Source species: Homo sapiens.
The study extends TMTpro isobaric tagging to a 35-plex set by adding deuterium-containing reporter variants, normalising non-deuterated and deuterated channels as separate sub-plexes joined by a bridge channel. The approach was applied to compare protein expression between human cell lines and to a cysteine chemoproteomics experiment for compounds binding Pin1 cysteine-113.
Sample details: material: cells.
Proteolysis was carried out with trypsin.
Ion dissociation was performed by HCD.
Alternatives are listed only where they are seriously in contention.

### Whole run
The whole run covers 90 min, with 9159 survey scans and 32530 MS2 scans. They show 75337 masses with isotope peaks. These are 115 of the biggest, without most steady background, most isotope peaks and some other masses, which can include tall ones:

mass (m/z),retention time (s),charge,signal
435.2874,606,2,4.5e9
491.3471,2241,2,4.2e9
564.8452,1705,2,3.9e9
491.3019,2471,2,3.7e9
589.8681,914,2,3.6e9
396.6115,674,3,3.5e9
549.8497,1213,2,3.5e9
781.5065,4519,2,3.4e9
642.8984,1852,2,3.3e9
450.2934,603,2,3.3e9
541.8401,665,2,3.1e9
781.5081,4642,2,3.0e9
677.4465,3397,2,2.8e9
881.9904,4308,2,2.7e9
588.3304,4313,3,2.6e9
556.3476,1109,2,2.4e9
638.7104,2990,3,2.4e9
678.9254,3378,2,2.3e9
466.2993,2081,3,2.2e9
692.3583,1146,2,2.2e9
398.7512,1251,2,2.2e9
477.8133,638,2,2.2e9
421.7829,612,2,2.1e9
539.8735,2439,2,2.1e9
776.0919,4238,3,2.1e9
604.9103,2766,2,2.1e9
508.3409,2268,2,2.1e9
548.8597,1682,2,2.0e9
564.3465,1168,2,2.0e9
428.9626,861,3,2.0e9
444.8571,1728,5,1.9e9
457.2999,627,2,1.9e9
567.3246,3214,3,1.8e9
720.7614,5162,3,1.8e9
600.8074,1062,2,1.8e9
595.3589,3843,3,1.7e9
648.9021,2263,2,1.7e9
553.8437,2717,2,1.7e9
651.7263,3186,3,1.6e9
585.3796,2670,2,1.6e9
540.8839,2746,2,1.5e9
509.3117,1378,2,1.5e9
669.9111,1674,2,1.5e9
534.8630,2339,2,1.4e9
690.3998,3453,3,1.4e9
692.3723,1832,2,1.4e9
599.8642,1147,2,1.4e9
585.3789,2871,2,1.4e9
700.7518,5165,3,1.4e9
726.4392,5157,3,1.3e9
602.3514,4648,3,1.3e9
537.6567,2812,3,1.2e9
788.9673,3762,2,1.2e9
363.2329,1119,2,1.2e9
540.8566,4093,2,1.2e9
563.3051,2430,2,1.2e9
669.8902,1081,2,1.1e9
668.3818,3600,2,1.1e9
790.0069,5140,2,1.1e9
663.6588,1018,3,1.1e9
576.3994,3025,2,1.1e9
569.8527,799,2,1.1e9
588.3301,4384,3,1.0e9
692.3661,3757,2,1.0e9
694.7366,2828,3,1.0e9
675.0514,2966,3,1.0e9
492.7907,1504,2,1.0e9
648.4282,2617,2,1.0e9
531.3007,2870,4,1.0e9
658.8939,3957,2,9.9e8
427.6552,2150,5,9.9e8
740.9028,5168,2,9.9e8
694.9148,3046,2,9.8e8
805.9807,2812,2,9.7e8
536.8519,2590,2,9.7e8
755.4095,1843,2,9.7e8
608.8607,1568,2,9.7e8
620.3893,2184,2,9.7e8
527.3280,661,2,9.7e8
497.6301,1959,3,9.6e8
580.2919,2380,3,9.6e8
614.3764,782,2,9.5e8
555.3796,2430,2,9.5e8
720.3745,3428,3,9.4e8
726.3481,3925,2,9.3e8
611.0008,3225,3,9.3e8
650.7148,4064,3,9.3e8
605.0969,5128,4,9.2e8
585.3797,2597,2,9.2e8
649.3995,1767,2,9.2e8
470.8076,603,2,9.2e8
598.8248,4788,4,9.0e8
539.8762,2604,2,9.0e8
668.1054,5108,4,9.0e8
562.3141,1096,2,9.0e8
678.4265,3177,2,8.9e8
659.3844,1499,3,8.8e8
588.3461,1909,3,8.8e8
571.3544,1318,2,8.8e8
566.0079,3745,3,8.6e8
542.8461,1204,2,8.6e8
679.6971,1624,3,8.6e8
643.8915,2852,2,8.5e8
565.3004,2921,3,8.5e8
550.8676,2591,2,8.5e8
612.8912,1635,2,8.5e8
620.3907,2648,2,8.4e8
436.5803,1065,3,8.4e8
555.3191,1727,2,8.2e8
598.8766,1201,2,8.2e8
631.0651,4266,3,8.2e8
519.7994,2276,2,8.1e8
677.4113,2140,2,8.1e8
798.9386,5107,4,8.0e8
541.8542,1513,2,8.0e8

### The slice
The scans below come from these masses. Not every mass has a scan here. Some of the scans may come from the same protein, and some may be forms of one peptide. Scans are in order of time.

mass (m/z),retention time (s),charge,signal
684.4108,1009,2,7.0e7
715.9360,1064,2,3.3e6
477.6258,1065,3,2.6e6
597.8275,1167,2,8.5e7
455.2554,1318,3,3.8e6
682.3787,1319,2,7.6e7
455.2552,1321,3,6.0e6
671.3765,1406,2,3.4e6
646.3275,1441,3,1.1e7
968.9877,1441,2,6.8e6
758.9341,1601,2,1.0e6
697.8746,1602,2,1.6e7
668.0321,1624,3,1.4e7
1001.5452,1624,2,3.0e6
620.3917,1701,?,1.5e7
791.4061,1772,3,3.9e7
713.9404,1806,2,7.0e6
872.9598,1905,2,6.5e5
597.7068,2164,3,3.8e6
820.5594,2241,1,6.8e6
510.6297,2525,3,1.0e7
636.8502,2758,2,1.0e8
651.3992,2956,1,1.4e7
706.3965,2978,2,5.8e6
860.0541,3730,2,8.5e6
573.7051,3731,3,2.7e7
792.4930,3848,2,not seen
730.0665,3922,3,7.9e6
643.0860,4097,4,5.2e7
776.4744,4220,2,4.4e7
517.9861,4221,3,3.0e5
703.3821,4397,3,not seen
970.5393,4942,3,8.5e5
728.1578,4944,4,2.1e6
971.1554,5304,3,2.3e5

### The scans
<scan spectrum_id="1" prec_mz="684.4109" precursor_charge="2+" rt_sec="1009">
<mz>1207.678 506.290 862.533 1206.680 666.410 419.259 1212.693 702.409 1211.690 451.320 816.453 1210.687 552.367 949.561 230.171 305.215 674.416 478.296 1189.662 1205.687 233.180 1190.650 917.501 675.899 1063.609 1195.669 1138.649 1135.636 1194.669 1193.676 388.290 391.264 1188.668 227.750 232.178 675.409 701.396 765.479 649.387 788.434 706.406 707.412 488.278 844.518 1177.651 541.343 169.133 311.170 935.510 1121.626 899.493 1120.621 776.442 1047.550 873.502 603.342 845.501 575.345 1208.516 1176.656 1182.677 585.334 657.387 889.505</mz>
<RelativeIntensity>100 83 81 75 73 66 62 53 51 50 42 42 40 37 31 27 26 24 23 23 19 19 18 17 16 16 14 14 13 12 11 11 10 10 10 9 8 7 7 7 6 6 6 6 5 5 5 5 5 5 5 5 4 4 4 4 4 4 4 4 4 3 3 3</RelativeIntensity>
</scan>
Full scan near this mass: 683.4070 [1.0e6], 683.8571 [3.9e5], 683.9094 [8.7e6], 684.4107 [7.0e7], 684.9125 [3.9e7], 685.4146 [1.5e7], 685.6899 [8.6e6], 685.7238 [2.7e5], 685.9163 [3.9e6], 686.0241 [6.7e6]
Top hit: (+304.21)-NSPVNTK(+304.21)
Estimated probability: 99%
Alternatives: none close
Protein: Actin-related protein 2/3 complex subunit 5-like protein (ARPC5L, Q9BPX5)
Labelled peaks: y(1) (451.320), y(2) (552.367), y(3) (666.410), y(4) (765.479), y(5) (862.533), y(6) (949.561), b(1) (419.259), b(2) (506.290), b(3) (603.342), b(4) (702.409), b(5) (816.453), b(6) (917.501), y(3)-NH3 (649.387), y(5)-H2O (844.518), y(5)-NH3 (845.501), b(2)-H2O (488.278), b(3)-H2O (585.334), b(6)-H2O (899.493), a(1) (391.264), a(2) (478.296), a(3) (575.345), a(4) (674.416), a(6) (889.505), parent-H2O^2+ (675.409), parent-NH3^2+ (675.899), internal PVN (311.170), whole tag (305.215)

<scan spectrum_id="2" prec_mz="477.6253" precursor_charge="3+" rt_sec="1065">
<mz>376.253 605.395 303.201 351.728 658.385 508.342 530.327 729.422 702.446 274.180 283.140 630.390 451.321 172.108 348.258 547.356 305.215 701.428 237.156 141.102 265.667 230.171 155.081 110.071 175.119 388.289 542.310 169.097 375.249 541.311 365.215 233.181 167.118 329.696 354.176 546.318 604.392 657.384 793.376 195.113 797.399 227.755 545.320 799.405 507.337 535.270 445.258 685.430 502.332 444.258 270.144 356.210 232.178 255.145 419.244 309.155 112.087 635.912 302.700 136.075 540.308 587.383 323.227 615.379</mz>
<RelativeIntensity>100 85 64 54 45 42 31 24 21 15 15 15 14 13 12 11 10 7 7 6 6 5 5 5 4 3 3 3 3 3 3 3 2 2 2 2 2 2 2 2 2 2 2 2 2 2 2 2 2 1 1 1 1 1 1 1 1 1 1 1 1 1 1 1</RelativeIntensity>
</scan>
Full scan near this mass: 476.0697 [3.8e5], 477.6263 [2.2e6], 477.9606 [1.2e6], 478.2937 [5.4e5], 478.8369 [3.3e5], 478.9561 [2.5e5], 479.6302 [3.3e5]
Top hit: (+304.21)-APGQAPPGK(+304.21)
Estimated probability: 99%
Alternatives: none close
Protein: Putative ATP-dependent DNA helicase DDX11-like protein 8 (DDX11L8, A8MPP1) (or a close relative)
Labelled peaks: y(1) (451.321), y(2) (508.342), y(3) (605.395), y(3)^2+ (303.201), y(4) (702.446), y(4)^2+ (351.728), b(1) (376.253), b(3) (530.327), b(4) (658.385), b(5) (729.422), y(3)-H2O (587.383), a(1) (348.258), a(3) (502.332), a(4) (630.390), a(5) (701.428), internal AP-CO (141.102), internal PG (155.081), internal PP-CO (167.118), internal AP (169.097), internal PP (195.113), internal PGQ (283.140), internal PGQA (354.176), whole tag (305.215)

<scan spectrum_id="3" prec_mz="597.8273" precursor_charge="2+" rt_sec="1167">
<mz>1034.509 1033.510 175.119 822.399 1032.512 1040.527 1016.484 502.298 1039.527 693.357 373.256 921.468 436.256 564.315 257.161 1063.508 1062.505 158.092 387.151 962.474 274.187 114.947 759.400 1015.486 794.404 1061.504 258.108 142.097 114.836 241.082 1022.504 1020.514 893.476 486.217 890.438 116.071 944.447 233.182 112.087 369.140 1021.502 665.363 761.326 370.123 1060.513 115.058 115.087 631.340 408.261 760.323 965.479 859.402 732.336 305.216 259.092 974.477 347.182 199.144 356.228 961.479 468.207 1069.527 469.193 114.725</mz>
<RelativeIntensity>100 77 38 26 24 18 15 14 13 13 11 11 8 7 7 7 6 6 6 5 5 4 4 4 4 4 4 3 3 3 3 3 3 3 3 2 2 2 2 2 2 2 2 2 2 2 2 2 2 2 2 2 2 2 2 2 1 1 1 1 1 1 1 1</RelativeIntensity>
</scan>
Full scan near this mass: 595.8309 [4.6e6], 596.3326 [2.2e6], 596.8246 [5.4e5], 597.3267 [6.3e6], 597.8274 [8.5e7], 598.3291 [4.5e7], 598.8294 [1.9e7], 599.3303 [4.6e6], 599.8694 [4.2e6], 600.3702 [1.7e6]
Top hit: (+304.21)-MQEEVVR
Estimated probability: 99%
Alternatives: none close
Protein: Plectin (PLEC, Q15149)
Labelled peaks: y(1) (175.119), y(2) (274.187), y(3) (373.256), y(4) (502.298), y(5) (631.340), y(6) (759.400), b(1) (436.256), b(2) (564.315), b(3) (693.357), b(4) (822.399), b(5) (921.468), y(1)-NH3 (158.092), y(2)-NH3 (257.161), y(3)-NH3 (356.228), a(1) (408.261), a(3) (665.363), a(4) (794.404), a(5) (893.476), internal QEE-H2O (369.140), internal QEE (387.151), internal QEEV (486.217), imm(R-NH3) (112.087), whole tag (305.216)

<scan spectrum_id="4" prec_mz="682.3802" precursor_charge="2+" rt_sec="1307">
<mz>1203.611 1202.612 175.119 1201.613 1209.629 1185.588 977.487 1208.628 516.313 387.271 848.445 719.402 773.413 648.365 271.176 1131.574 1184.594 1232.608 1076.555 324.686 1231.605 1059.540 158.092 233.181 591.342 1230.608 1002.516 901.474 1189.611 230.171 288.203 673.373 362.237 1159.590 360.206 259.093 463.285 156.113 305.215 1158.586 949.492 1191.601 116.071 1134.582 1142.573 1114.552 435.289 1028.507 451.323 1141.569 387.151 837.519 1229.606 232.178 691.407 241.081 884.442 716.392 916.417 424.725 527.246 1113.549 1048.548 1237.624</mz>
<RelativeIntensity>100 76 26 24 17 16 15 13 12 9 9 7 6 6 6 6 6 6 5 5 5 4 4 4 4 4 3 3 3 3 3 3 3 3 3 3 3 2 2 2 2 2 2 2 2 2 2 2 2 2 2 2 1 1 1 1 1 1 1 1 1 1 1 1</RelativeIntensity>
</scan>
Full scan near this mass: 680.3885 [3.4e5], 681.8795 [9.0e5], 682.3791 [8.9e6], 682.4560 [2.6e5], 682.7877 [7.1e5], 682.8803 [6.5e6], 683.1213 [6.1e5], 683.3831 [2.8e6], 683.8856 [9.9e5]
Top hit: (+304.21)-GTQGAEEVLR
Estimated probability: 99%
Alternatives: none close
Protein: Plectin (PLEC, Q15149)
Labelled peaks: y(1) (175.119), y(2) (288.203), y(3) (387.271), y(4) (516.313), y(6) (716.392), y(7) (773.413), y(8) (901.474), y(9) (1002.516), b(1) (362.237), b(2) (463.285), b(3) (591.342), b(4) (648.365), b(5) (719.402), b(6) (848.445), b(7) (977.487), b(8) (1076.555), y(1)-NH3 (158.092), y(2)-NH3 (271.176), y(8)-NH3 (884.442), a(2) (435.289), a(5) (691.407), a(7) (949.492), parent-H2O^2+ (673.373), internal GAEE (387.151), whole tag (305.215)

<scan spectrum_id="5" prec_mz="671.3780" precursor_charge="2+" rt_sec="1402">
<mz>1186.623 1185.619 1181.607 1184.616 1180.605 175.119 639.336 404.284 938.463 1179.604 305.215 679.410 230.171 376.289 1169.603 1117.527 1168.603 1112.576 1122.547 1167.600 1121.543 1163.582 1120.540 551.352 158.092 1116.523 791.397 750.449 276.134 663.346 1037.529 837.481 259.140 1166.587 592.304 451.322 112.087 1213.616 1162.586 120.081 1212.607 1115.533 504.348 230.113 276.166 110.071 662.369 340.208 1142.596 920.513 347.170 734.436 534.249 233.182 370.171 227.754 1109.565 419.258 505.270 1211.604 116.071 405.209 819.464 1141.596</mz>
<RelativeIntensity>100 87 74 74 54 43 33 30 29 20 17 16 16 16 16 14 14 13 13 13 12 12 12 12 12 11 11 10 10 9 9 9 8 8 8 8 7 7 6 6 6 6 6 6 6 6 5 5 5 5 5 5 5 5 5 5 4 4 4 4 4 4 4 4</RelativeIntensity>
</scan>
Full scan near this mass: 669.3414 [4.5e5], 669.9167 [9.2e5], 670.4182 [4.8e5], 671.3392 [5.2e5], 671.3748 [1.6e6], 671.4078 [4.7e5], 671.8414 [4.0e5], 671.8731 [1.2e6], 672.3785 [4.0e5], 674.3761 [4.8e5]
Top hit: (+304.21)-VFQASTQTR
Estimated probability: 99%
Alternatives: none close
Protein: Myeloid leukemia factor 1 (MLF1, P58340)
Labelled peaks: y(1) (175.119), y(2) (276.166), y(4) (505.270), y(5) (592.304), y(6) (663.346), y(7) (791.397), y(8) (938.463), b(1) (404.284), b(2) (551.352), b(3) (679.410), b(4) (750.449), b(5) (837.481), y(1)-NH3 (158.092), y(2)-NH3 (259.140), b(5)-H2O (819.464), b(6)-H2O (920.513), a(1) (376.289), parent-H2O^2+ (662.369), internal FQA (347.170), imm(R-NH3) (112.087), imm(F) (120.081), whole tag (305.215)

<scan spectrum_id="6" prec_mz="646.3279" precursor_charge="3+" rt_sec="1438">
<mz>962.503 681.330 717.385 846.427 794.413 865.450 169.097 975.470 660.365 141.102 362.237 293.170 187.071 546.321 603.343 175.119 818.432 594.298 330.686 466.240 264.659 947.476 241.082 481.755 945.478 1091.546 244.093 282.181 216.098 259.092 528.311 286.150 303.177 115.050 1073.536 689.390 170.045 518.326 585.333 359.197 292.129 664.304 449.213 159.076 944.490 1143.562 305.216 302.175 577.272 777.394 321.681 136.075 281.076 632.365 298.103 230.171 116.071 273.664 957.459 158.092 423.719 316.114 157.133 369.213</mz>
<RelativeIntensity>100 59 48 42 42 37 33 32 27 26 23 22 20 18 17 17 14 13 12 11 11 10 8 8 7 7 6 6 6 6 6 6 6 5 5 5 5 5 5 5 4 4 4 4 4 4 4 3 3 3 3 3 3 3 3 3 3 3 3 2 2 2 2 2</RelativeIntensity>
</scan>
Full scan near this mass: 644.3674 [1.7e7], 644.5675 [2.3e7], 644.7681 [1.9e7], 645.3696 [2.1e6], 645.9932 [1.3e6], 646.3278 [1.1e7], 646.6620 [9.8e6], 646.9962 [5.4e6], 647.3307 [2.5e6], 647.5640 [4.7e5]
Top hit: (+304.21)-GPSGGGEEPALSQYQR
Estimated probability: 99%
Alternatives: none close
Protein: Nuclear pore complex protein Nup88 (NUP88, Q99567)
Labelled peaks: y(1) (175.119), y(2) (303.177), y(3) (466.240), y(4) (594.298), y(5) (681.330), y(6) (794.413), y(7) (865.450), y(8) (962.503), y(8)^2+ (481.755), y(9) (1091.546), b(1) (362.237), b(3) (546.321), b(4) (603.343), b(5) (660.365), b(6) (717.385), b(7) (846.427), b(8) (975.470), b(10) (1143.562), y(1)-NH3 (158.092), y(2)-NH3 (286.150), y(3)-NH3 (449.213), y(4)-NH3 (577.272), y(5)-NH3 (664.304), y(6)-NH3 (777.394), y(8)-H2O (944.490), y(8)-NH3 (945.478), y(9)-H2O (1073.536), b(3)-H2O (528.311), b(4)-H2O (585.333), b(8)-H2O (957.459), a(3) (518.326), a(5) (632.365), a(6) (689.390), a(7) (818.432), a(8) (947.476), internal GG (115.050), internal PA-CO (141.102), internal GE-CO (159.076), internal PA (169.097), internal GE (187.071), internal SQ (216.098), internal EE-H2O (241.082), internal GGE (244.093), internal EE (259.092), internal PAL (282.181), internal QY (292.129), internal GEE-H2O (298.103), internal GEE (316.114), internal PALS (369.213), imm(Y) (136.075), whole tag (305.216)

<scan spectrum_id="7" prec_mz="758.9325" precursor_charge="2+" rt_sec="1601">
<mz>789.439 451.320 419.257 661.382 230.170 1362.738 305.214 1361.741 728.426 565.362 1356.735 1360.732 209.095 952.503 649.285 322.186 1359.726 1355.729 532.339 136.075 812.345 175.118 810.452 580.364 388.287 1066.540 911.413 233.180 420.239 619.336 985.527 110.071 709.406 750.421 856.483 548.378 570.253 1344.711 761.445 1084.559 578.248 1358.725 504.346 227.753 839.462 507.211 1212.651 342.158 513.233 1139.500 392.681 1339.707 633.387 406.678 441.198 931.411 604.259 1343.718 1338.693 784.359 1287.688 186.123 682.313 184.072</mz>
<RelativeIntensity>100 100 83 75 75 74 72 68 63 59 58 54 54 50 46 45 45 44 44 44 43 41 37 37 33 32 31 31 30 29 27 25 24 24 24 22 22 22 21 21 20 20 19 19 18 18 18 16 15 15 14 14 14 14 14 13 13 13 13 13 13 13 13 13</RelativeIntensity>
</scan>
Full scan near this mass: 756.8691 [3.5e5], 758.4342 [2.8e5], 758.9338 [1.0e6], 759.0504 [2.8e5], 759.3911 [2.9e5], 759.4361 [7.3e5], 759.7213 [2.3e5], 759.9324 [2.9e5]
Top hit: (+304.21)-NLEQYNK(+304.21)
Estimated probability: 99%
Alternatives: none close
Protein: Structural maintenance of chromosomes protein 3 (SMC3, Q9UQE7)
Labelled peaks: y(1) (451.320), y(2) (565.362), y(3) (728.426), y(4) (856.483), y(5) (985.527), b(1) (419.257), b(2) (532.339), b(3) (661.382), b(4) (789.439), b(5) (952.503), b(6) (1066.540), y(4)-NH3 (839.462), a(2) (504.346), a(3) (633.387), a(4) (761.445), parent-NH3^2+ (750.421), imm(Y) (136.075), whole tag (305.214)

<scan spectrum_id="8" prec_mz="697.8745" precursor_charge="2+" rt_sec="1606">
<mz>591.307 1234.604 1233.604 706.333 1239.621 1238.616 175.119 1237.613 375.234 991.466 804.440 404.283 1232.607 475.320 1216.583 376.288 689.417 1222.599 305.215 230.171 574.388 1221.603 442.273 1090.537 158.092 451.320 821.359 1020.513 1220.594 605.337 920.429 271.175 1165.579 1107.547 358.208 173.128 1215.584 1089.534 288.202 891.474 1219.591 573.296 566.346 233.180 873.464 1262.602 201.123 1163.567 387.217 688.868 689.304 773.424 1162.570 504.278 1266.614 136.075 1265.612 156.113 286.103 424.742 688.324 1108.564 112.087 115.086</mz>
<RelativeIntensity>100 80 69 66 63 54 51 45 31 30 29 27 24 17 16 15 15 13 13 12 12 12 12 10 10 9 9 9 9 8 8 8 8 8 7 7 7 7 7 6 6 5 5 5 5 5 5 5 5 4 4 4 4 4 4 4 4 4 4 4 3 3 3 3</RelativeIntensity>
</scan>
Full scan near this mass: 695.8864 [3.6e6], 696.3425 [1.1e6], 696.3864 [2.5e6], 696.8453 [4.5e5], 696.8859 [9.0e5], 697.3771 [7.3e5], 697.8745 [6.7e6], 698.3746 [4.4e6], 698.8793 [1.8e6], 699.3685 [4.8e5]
Top hit: (+304.21)-VAVDDSESLR
Estimated probability: 99%
Alternatives: none close
Protein: Ubiquitin carboxyl-terminal hydrolase 34 (USP34, Q70CQ2)
Labelled peaks: y(1) (175.119), y(2) (288.202), y(3) (375.234), y(4) (504.278), y(5) (591.307), y(6) (706.333), y(7) (821.359), y(8) (920.429), y(9) (991.466), b(1) (404.283), b(2) (475.320), b(3) (574.388), b(4) (689.417), b(5) (804.440), b(6) (891.474), b(7) (1020.513), b(8) (1107.547), y(1)-NH3 (158.092), y(2)-NH3 (271.175), y(3)-NH3 (358.208), y(5)-H2O (573.296), y(6)-H2O (688.324), y(6)-NH3 (689.304), b(6)-H2O (873.464), b(8)-H2O (1089.534), a(1) (376.288), parent-H2O^2+ (688.868), internal SL-CO (173.128), internal SL (201.123), imm(R-NH3) (112.087), whole tag (305.215)

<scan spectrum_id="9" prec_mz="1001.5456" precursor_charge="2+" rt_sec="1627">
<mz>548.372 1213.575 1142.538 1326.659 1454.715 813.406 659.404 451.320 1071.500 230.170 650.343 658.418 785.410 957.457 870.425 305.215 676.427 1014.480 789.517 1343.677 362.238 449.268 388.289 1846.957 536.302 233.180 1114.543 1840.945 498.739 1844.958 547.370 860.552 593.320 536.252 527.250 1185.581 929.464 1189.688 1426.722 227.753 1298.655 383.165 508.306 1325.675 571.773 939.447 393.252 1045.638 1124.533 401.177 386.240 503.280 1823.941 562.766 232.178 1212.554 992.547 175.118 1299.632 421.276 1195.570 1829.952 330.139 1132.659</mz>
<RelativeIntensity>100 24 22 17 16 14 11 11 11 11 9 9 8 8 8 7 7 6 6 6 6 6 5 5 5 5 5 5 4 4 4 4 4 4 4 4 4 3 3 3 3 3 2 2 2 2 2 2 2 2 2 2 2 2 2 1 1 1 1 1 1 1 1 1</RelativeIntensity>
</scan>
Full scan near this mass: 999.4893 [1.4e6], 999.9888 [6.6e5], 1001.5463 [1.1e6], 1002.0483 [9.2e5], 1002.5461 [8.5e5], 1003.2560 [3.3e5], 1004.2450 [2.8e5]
Top hit: (+304.21)-GSSGGYGSGGAALQPK(+304.21)
Estimated probability: 99%
Alternatives: none close
Protein: WAS/WASL-interacting protein family member 2 (WIPF2, Q8TF74)
Labelled peaks: y(1) (451.320), y(2) (548.372), y(3) (676.427), y(4) (789.517), y(5) (860.552), y(8) (1045.638), y(9) (1132.659), y(10) (1189.688), b(1) (362.238), b(2) (449.268), b(3) (536.302), b(4) (593.320), b(5) (650.343), b(6) (813.406), b(7) (870.425), b(8) (957.457), b(9) (1014.480), b(10) (1071.500), b(11) (1142.538), b(12) (1213.575), b(13) (1326.659), b(14) (1454.715), y(3)-H2O (658.418), y(3)-NH3 (659.404), b(8)-H2O (939.447), b(11)-H2O (1124.533), b(12)-H2O (1195.570), a(2) (421.276), a(3) (508.306), a(6) (785.410), a(8) (929.464), a(11) (1114.543), a(12) (1185.581), a(14) (1426.722), parent-H2O^2+ (992.547), whole tag (305.215)

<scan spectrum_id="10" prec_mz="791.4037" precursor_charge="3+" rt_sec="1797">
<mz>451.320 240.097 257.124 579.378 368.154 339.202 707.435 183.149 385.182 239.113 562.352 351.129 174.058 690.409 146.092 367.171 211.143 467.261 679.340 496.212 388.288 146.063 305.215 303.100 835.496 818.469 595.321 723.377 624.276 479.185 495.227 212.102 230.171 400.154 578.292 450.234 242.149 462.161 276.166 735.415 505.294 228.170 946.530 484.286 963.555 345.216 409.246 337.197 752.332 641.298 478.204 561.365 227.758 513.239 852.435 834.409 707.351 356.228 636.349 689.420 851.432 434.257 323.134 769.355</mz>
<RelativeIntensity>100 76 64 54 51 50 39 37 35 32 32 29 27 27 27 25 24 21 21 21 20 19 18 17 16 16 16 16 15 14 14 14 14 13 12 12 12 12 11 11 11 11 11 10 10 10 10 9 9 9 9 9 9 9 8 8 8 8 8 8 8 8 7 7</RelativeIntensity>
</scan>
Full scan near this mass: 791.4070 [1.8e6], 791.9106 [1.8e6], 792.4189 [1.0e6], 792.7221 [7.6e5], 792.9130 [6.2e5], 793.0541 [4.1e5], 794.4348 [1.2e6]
Top hit: (+42.01)-MEPLQQQQQQQQQQQK(+304.21)
Estimated probability: 99%
Alternatives: none close
Protein: AT-rich interactive domain-containing protein 3B (ARID3B, Q8IVW6)
Labelled peaks: y(1) (451.320), y(2) (579.378), y(3) (707.435), y(4) (835.496), y(5) (963.555), b(1) (174.058), b(2) (303.100), b(3) (400.154), b(4) (513.239), b(5) (641.298), b(6) (769.355), y(2)-H2O (561.365), y(2)-NH3 (562.352), y(3)-NH3 (690.409), y(4)-NH3 (818.469), y(5)-NH3 (946.530), b(4)-H2O (495.227), b(5)-NH3 (624.276), b(6)-NH3 (752.332), a(1) (146.063), internal PLQ (339.202), internal QQQ (385.182), internal PLQQ (467.261), internal PLQQQ (595.321), internal PLQQQQ (723.377), whole tag (305.215)

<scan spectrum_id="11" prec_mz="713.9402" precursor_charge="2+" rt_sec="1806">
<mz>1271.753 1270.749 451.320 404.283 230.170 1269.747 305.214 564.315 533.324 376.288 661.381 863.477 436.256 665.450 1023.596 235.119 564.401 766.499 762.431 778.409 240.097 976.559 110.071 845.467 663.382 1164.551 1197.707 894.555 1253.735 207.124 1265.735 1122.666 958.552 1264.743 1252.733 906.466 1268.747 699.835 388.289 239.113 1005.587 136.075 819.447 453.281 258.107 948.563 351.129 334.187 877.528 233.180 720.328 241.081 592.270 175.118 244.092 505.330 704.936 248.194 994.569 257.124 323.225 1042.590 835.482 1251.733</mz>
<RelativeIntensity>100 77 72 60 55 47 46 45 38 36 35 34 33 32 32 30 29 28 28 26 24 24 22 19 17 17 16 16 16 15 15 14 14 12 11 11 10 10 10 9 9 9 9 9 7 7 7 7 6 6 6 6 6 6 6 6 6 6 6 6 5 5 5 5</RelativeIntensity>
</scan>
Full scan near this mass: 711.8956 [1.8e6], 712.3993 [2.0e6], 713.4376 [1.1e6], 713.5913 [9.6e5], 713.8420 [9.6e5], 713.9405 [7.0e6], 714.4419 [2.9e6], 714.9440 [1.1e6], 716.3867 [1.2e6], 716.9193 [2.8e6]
Top hit: (+304.21)-VEQTTLK(+304.21)
Estimated probability: 99%
Alternatives: none close
Protein: TBC1 domain family member 13 (TBC1D13, Q9NVG8)
Labelled peaks: y(1) (451.320), y(2) (564.401), y(3) (665.450), y(4) (766.499), y(5) (894.555), y(6) (1023.596), b(1) (404.283), b(2) (533.324), b(3) (661.381), b(4) (762.431), b(5) (863.477), b(6) (976.559), y(5)-NH3 (877.528), y(6)-H2O (1005.587), b(5)-H2O (845.467), b(6)-H2O (958.552), a(1) (376.288), a(2) (505.330), a(5) (835.482), a(6) (948.563), parent-H2O^2+ (704.936), whole tag (305.214)

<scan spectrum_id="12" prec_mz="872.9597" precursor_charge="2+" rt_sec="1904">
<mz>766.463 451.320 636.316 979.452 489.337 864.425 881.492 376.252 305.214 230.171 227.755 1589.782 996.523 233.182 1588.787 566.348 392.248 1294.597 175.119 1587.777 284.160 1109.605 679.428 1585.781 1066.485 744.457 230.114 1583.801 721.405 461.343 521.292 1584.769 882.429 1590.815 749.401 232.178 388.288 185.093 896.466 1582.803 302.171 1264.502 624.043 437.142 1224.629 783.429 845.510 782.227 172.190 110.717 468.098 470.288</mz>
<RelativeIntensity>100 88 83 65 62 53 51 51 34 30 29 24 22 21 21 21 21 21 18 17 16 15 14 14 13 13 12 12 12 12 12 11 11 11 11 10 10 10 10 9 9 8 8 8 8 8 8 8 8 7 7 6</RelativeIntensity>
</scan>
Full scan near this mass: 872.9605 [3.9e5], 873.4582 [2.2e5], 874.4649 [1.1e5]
Top hit: (+304.21)-SEDLDN(+0.98)SIDK(+304.21)
Estimated probability: 99%
Alternatives: none close
Protein: Structural maintenance of chromosomes protein 3 (SMC3, Q9UQE7)
Labelled peaks: y(1) (451.320), y(2) (566.348), y(3) (679.428), y(4) (766.463), y(5) (881.492), y(6) (996.523), y(7) (1109.605), y(8) (1224.629), b(1) (392.248), b(2) (521.292), b(3) (636.316), b(4) (749.401), b(5) (864.425), b(6) (979.452), b(7) (1066.485), b(9) (1294.597), a(4) (721.405), whole tag (305.214)

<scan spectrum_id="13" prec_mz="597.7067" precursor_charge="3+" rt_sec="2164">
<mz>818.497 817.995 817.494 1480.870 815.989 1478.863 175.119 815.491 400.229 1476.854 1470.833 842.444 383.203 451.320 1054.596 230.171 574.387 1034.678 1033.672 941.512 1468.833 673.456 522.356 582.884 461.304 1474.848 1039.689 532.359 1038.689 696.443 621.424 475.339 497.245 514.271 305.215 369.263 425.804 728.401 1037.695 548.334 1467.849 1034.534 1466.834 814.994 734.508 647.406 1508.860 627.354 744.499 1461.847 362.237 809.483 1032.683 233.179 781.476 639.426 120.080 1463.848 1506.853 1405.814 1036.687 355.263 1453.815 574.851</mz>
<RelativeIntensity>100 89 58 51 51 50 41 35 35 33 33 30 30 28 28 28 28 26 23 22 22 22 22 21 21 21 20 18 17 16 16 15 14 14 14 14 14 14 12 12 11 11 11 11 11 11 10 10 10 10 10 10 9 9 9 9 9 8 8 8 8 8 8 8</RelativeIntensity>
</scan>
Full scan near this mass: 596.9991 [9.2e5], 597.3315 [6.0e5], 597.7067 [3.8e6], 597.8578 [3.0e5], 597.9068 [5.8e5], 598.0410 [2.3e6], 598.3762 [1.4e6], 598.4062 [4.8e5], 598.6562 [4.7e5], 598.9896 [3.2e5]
Top hit: (+304.21)-K(+304.21)LVNTINPGAR
Estimated probability: 99%
Alternatives: none close
Protein: Regulator of nonsense transcripts 1 (UPF1, Q92900)
Labelled peaks: y(1) (175.119), y(4) (400.229), y(5) (514.271), y(6) (627.354), y(7) (728.401), y(8) (842.444), y(9) (941.512), y(10) (1054.596), b(1)^2+ (369.263), b(2)^2+ (425.804), b(3)^2+ (475.339), b(4)^2+ (532.359), b(5)^2+ (582.884), b(6)^2+ (639.426), b(7)^2+ (696.443), y(4)-NH3 (383.203), y(5)-NH3 (497.245), whole tag (305.215)

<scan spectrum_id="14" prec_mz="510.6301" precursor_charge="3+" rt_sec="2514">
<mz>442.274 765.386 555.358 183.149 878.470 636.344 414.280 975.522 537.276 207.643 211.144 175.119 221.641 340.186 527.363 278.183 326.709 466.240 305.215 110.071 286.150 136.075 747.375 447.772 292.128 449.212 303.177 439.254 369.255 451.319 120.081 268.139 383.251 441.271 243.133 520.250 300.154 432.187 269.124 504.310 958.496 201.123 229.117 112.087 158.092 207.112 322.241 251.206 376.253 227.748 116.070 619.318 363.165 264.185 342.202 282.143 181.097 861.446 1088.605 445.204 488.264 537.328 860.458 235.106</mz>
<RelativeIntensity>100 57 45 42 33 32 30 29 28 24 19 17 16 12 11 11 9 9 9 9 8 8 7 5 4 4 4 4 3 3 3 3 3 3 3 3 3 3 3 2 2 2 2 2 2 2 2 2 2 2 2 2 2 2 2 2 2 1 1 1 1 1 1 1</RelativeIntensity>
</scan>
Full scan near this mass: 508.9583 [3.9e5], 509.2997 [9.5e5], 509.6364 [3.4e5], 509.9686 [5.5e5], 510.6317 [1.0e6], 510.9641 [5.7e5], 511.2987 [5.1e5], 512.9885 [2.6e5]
Top hit: (+304.21)-HLPLEVAYQR
Estimated probability: 99%
Alternatives: none close
Protein: Plectin (PLEC, Q15149)
Labelled peaks: y(1) (175.119), y(2) (303.177), y(3) (466.240), y(4) (537.276), y(5) (636.344), y(6) (765.386), y(7) (878.470), y(8) (975.522), y(8)^2+ (488.264), y(9) (1088.605), b(1) (442.274), b(1)^2+ (221.641), b(2) (555.358), b(2)^2+ (278.183), b(3)^2+ (326.709), b(4)^2+ (383.251), b(5)^2+ (447.772), y(1)-NH3 (158.092), y(2)-NH3 (286.150), y(3)-NH3 (449.212), y(4)-NH3 (520.250), y(5)-NH3 (619.318), y(6)-H2O (747.375), y(7)-H2O (860.458), y(7)-NH3 (861.446), y(8)-NH3 (958.496), a(1) (414.280), a(2) (527.363), internal LP-CO (183.149), internal EV-CO (201.123), internal AY-CO (207.112), internal LP (211.144), internal EV (229.117), internal AY (235.106), internal LE (243.133), internal EVA-H2O (282.143), internal YQ (292.128), internal EVA (300.154), internal PLE (340.186), internal LEV (342.202), internal AYQ (363.165), internal PLEV (439.254), imm(H) (110.071), imm(R-NH3) (112.087), imm(Y) (136.075), whole tag (305.215)

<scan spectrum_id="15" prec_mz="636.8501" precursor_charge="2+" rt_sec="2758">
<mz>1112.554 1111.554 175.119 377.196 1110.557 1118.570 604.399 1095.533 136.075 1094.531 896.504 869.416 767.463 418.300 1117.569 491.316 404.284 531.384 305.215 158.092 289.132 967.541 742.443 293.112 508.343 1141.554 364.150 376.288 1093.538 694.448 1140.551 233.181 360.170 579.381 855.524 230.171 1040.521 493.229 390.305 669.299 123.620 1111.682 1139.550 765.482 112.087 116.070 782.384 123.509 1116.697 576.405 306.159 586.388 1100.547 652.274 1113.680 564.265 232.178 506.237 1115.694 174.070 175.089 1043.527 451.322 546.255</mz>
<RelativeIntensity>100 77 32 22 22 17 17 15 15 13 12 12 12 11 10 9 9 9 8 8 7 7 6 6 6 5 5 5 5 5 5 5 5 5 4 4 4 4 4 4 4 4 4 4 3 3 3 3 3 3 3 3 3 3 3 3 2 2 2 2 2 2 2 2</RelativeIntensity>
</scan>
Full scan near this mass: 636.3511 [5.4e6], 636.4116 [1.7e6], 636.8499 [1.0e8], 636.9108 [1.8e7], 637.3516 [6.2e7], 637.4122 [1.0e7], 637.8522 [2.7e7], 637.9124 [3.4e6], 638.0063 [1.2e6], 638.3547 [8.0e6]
Top hit: (+304.21)-VSIYEAMR
Estimated probability: 99%
Alternatives: none close
Protein: Plectin (PLEC, Q15149)
Labelled peaks: y(1) (175.119), y(2) (306.159), y(3) (377.196), y(4) (506.237), y(5) (669.299), y(6) (782.384), y(7) (869.416), b(1) (404.284), b(2) (491.316), b(3) (604.399), b(4) (767.463), b(5) (896.504), b(6) (967.541), y(1)-NH3 (158.092), y(2)-NH3 (289.132), y(3)-NH3 (360.170), y(5)-NH3 (652.274), b(3)-H2O (586.388), a(1) (376.288), a(3) (576.405), internal YEA (364.150), internal SIYE (493.229), imm(R-NH3) (112.087), imm(Y) (136.075), whole tag (305.215)

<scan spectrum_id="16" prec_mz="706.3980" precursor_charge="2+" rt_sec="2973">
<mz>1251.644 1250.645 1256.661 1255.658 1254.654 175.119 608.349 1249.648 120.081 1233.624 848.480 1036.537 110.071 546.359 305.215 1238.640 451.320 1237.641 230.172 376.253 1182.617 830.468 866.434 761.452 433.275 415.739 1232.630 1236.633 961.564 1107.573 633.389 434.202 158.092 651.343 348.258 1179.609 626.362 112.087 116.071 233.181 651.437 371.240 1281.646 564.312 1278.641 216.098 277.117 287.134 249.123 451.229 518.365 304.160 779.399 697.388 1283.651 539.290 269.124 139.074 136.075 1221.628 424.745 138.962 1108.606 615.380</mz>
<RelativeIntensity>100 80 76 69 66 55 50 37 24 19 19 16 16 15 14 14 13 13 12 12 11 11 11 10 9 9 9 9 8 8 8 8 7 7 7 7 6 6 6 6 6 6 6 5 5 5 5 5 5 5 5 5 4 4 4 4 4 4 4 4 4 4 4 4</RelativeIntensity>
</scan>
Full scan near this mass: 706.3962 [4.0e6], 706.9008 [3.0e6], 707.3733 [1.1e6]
Top hit: (+304.21)-AGLSQSLFER
Estimated probability: 99%
Alternatives: none close
Protein: Regulator of nonsense transcripts 1 (UPF1, Q92900)
Labelled peaks: y(1) (175.119), y(2) (304.160), y(3) (451.229), y(4) (564.312), y(5) (651.343), y(6) (779.399), y(7) (866.434), y(9) (1036.537), b(1) (376.253), b(2) (433.275), b(3) (546.359), b(4) (633.389), b(5) (761.452), b(6) (848.480), b(7) (961.564), y(1)-NH3 (158.092), y(2)-NH3 (287.134), y(3)-NH3 (434.202), b(4)-H2O (615.380), b(6)-H2O (830.468), a(1) (348.258), a(3) (518.365), parent-H2O^2+ (697.388), imm(R-NH3) (112.087), imm(F) (120.081), whole tag (305.215)

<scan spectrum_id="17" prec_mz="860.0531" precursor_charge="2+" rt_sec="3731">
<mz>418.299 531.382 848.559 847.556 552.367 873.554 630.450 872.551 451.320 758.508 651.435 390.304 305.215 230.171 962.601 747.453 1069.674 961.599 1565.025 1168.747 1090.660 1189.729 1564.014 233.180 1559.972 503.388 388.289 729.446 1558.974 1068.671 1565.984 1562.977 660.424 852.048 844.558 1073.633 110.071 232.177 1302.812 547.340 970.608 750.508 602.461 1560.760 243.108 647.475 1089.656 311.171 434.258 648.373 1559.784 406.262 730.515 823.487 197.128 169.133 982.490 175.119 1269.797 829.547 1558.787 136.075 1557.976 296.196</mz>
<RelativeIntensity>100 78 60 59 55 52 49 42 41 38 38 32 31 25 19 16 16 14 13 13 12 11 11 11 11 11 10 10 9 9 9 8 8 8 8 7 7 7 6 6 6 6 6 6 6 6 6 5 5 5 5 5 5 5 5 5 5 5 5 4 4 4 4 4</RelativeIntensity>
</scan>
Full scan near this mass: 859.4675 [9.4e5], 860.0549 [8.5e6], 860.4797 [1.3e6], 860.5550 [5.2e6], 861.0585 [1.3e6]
Top hit: (+304.21)-LIVQNPVVTK(+304.21)
Estimated probability: 99%
Alternatives: none close
Protein: Ubiquitin carboxyl-terminal hydrolase 34 (USP34, Q70CQ2)
Labelled peaks: y(1) (451.320), y(2) (552.367), y(3) (651.435), y(4) (750.508), y(5) (847.556), y(6) (961.599), y(7) (1089.656), b(1) (418.299), b(2) (531.382), b(3) (630.450), b(4) (758.508), b(5) (872.551), b(7) (1068.671), y(5)-H2O (829.547), a(1) (390.304), a(2) (503.388), a(3) (602.461), a(4) (730.515), a(5) (844.558), internal PV-CO (169.133), internal PV (197.128), internal QN (243.108), internal PVV (296.196), internal NPV (311.171), whole tag (305.215), y(5) 13C (848.559)

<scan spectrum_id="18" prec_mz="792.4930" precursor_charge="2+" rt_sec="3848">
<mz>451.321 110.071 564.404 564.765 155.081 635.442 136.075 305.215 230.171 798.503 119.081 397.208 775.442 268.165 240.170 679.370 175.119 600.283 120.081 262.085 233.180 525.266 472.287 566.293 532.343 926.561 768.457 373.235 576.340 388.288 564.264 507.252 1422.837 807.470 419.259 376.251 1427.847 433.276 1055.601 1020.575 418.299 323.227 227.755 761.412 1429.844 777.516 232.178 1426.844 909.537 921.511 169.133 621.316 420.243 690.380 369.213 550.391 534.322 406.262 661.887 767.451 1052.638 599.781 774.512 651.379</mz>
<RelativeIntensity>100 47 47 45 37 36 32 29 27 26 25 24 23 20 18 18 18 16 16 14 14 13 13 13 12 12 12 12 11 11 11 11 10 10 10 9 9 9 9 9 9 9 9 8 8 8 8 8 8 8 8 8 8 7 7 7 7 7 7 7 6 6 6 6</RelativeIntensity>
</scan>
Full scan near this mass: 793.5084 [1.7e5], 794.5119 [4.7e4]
Top hit: (+304.21)-GGLFQGGVLK(+304.21)
Estimated probability: 99%
Alternatives: none close
Protein: WAS/WASL-interacting protein family member 2 (WIPF2, Q8TF74)
Labelled peaks: y(1) (451.321), y(2) (564.404), y(5) (777.516), y(7) (1052.638), b(2) (419.259), b(3) (532.343), b(5) (807.470), b(7) (921.511), b(8) (1020.575), imm(F) (120.081), whole tag (305.215)

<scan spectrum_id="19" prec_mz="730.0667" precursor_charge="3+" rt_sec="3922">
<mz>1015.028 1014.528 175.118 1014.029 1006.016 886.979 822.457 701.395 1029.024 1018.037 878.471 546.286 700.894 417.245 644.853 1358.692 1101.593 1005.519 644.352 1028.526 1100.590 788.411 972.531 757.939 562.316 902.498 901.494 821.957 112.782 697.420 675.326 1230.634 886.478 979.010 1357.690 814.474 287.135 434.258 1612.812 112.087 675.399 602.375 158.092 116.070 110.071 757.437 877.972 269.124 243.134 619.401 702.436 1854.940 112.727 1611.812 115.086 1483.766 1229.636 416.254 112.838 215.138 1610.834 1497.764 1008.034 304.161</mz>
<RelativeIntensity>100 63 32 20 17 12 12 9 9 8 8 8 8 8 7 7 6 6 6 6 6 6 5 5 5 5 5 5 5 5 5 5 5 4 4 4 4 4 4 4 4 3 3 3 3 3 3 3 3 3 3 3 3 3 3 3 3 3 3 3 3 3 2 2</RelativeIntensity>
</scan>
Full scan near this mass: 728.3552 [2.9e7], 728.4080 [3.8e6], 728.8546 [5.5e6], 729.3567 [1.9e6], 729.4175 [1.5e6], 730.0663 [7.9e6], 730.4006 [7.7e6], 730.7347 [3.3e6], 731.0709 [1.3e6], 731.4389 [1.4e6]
Top hit: (+304.21)-EQLRQEQALLEEIER
Estimated probability: 99%
Alternatives: none close
Protein: Plectin (PLEC, Q15149)
Labelled peaks: y(1) (175.118), y(2) (304.161), y(3) (417.245), y(4) (546.286), y(5) (675.326), y(6) (788.411), y(7) (901.494), y(8) (972.531), y(9) (1100.590), y(10) (1229.636), y(11) (1357.690), y(14)^2+ (877.972), b(1) (434.258), b(2) (562.316), b(3) (675.399), b(4)^2+ (416.254), b(8)^2+ (644.352), b(9)^2+ (700.894), b(10)^2+ (757.437), b(11)^2+ (821.957), b(12)^2+ (886.478), y(1)-NH3 (158.092), y(2)-NH3 (287.135), b(4)-NH3 (814.474), imm(R-NH3) (112.087), b(8)^2+ 13C (644.853), b(9)^2+ 13C (701.395), b(10)^2+ 13C (757.939), y(7) 13C (902.498), y(9) 13C (1101.593), y(11) 13C (1358.692)

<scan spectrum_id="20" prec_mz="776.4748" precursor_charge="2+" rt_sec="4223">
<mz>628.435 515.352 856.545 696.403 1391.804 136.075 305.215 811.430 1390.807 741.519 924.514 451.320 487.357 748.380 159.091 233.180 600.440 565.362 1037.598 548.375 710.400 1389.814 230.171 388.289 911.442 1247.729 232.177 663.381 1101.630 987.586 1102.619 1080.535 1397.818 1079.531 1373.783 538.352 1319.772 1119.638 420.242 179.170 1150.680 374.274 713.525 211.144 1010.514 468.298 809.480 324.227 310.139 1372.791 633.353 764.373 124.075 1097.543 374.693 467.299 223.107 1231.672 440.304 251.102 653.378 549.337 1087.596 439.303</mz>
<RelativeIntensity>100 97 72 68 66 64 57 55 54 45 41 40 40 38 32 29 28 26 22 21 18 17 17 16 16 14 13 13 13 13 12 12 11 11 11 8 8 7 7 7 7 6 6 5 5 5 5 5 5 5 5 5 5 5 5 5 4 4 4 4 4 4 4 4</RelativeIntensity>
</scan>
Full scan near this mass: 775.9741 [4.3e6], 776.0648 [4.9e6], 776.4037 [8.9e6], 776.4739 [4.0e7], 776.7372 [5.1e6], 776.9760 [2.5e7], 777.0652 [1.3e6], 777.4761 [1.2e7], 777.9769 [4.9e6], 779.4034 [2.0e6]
Top hit: (+304.21)-PLLIDMNK(+304.21)
Estimated probability: 99%
Alternatives: none close
Protein: Plectin (PLEC, Q15149)
Labelled peaks: y(1) (451.320), y(2) (565.362), y(3) (696.403), y(4) (811.430), y(5) (924.514), y(6) (1037.598), y(7) (1150.680), b(2) (515.352), b(3) (628.435), b(4) (741.519), b(5) (856.545), b(6) (987.586), b(7) (1101.630), a(1) (374.274), a(2) (487.357), a(3) (600.440), a(4) (713.525), whole tag (305.215)

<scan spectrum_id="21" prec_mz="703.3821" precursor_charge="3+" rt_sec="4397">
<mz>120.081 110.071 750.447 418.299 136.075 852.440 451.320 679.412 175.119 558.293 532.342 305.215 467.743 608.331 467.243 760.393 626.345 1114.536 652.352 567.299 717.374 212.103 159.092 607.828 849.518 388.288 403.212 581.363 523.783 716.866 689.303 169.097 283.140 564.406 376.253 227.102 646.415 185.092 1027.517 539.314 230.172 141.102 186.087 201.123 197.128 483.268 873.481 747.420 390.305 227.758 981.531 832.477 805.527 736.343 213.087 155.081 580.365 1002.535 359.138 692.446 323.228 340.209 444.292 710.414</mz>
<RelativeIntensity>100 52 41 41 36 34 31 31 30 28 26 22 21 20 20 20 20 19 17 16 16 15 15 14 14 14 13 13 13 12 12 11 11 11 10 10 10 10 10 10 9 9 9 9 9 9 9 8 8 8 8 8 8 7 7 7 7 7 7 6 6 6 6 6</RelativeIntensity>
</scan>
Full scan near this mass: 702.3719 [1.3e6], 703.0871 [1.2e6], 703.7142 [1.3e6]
Top hit: (+304.21)-YGTPELAAQIIQASGER
Estimated probability: 90%
Alternatives: none close
Protein: Ligand of Numb protein X 2 (LNX2, Q8N448)
Labelled peaks: y(1) (175.119), y(7) (760.393), y(8) (873.481), b(3) (626.345), b(5) (852.440), b(3)-H2O (608.331), imm(Y) (136.075), whole tag (305.215)

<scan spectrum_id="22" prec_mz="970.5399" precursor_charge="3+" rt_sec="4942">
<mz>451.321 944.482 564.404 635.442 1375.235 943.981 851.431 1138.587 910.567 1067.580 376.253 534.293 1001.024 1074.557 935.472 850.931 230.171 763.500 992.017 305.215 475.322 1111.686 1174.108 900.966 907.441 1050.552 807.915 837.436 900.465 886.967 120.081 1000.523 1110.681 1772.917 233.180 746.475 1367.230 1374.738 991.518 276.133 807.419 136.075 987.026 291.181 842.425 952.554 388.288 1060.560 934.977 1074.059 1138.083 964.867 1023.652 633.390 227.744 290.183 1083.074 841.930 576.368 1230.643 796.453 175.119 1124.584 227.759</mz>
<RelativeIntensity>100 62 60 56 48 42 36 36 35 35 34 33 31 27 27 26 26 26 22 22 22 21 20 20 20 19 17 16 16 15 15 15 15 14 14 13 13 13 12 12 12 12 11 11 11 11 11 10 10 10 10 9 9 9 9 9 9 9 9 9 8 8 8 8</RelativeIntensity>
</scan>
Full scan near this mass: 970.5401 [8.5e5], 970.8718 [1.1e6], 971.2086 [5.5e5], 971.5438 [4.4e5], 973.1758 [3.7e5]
Top hit: (+304.21)-AVTGYRDPYTGQSVSLFQALK(+304.21)
Estimated probability: 99%
Alternatives: none close
Protein: Plectin (PLEC, Q15149)
Labelled peaks: y(1) (451.321), y(2) (564.404), y(3) (635.442), y(4) (763.500), y(5) (910.567), y(6) (1023.652), y(7) (1110.681), b(1) (376.253), b(2) (475.322), b(3) (576.368), b(4) (633.390), b(5) (796.453), b(6) (952.554), b(7) (1067.580), b(7)^2+ (534.293), b(12)^2+ (807.419), b(13)^2+ (850.931), b(14)^2+ (900.465), b(15)^2+ (943.981), b(16)^2+ (1000.523), b(17)^2+ (1074.059), b(18)^2+ (1138.083), y(4)-NH3 (746.475), b(7)-NH3 (1050.552), b(13)-H2O^2+ (841.930), b(13)-NH3^2+ (842.425), b(15)-H2O^2+ (934.977), b(15)-NH3^2+ (935.472), b(16)-H2O^2+ (991.518), b(16)-NH3^2+ (992.017), parent-NH3^3+ (964.867), internal FQ (276.133), imm(F) (120.081), imm(Y) (136.075), whole tag (305.215), b(12)^2+ 13C (807.915), b(13)^2+ 13C (851.431), b(14)^2+ 13C (900.966), b(15)^2+ 13C (944.482), b(16)^2+ 13C (1001.024), y(7) 13C (1111.686)

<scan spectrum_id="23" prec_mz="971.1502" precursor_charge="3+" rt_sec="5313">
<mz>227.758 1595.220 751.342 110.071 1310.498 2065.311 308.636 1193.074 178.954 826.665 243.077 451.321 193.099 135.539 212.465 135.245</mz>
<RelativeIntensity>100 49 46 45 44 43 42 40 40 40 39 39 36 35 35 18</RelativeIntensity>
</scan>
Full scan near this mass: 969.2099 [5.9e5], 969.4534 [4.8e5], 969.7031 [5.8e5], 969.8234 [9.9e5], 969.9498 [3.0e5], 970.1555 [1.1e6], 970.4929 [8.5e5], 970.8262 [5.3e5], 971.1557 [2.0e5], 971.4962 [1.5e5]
Top hit: no peptide assigned

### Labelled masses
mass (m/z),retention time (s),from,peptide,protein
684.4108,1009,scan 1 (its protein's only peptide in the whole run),(+304.21)-NSPVNTK(+304.21),ARPC5L (rests on one peptide)
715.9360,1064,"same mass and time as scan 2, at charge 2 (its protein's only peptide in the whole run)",(+304.21)-APGQAPPGK(+304.21),DDX11L8 (or a close relative) (rests on one peptide)
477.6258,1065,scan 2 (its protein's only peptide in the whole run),(+304.21)-APGQAPPGK(+304.21),DDX11L8 (or a close relative) (rests on one peptide)
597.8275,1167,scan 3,(+304.21)-MQEEVVR,PLEC
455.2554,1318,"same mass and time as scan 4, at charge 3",(+304.21)-GTQGAEEVLR,PLEC
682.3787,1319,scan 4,(+304.21)-GTQGAEEVLR,PLEC
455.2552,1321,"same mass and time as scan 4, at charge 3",(+304.21)-GTQGAEEVLR,PLEC
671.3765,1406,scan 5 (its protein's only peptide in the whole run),(+304.21)-VFQASTQTR,MLF1 (rests on one peptide)
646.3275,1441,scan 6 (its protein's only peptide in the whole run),(+304.21)-GPSGGGEEPALSQYQR,NUP88 (rests on one peptide)
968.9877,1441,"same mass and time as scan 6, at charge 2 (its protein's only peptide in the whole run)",(+304.21)-GPSGGGEEPALSQYQR,NUP88 (rests on one peptide)
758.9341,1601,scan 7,(+304.21)-NLEQYNK(+304.21),SMC3
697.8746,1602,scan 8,(+304.21)-VAVDDSESLR,USP34
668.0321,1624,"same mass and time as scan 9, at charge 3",(+304.21)-GSSGGYGSGGAALQPK(+304.21),WIPF2
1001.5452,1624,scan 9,(+304.21)-GSSGGYGSGGAALQPK(+304.21),WIPF2
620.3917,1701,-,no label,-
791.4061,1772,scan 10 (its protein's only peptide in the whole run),(+42.01)-MEPLQQQQQQQQQQQK(+304.21),ARID3B (rests on one peptide)
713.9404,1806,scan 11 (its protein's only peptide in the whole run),(+304.21)-VEQTTLK(+304.21),TBC1D13 (rests on one peptide)
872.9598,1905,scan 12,(+304.21)-SEDLDN(+0.98)SIDK(+304.21),SMC3
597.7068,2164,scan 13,(+304.21)-K(+304.21)LVNTINPGAR,UPF1
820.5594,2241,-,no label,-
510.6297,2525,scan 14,(+304.21)-HLPLEVAYQR,PLEC
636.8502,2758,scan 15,(+304.21)-VSIYEAMR,PLEC
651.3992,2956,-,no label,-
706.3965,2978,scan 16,(+304.21)-AGLSQSLFER,UPF1
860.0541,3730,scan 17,(+304.21)-LIVQNPVVTK(+304.21),USP34
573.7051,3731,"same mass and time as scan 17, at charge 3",(+304.21)-LIVQNPVVTK(+304.21),USP34
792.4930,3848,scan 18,(+304.21)-GGLFQGGVLK(+304.21),WIPF2
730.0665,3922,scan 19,(+304.21)-EQLRQEQALLEEIER,PLEC
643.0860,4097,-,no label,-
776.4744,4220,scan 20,(+304.21)-PLLIDMNK(+304.21),PLEC
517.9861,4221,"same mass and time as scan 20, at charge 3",(+304.21)-PLLIDMNK(+304.21),PLEC
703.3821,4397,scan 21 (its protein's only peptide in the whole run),(+304.21)-YGTPELAAQIIQASGER,LNX2 (rests on one peptide)
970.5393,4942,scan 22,(+304.21)-AVTGYRDPYTGQSVSLFQALK(+304.21),PLEC
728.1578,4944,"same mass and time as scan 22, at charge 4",(+304.21)-AVTGYRDPYTGQSVSLFQALK(+304.21),PLEC
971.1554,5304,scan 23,no label,-

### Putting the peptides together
- Scans 3, 4, 14, 15, 19, 20 and 22: 7 peptides of Plectin (PLEC, Q15149). These scans cover residues 339-346, 1234-1243, 1383-1397, 1534-1540, 3238-3258, 3506-3513 and 3954-3963 of its 4684 residues.
- Scans 7 and 12: 2 peptides of Structural maintenance of chromosomes protein 3 (SMC3, Q9UQE7). These scans cover residues 430-436 and 880-889 of its 1217 residues.
- Scans 8 and 17: 2 peptides of Ubiquitin carboxyl-terminal hydrolase 34 (USP34, Q70CQ2). These scans cover residues 1370-1379 and 2818-2827 of its 3546 residues.
- Scans 9 and 18: 2 peptides of WAS/WASL-interacting protein family member 2 (WIPF2, Q8TF74). These scans cover residues 69-94 of its 440 residues.
- Scans 13 and 16: 2 peptides of Regulator of nonsense transcripts 1 (UPF1, Q92900). These scans cover residues 689-698 and 929-939 of its 1129 residues.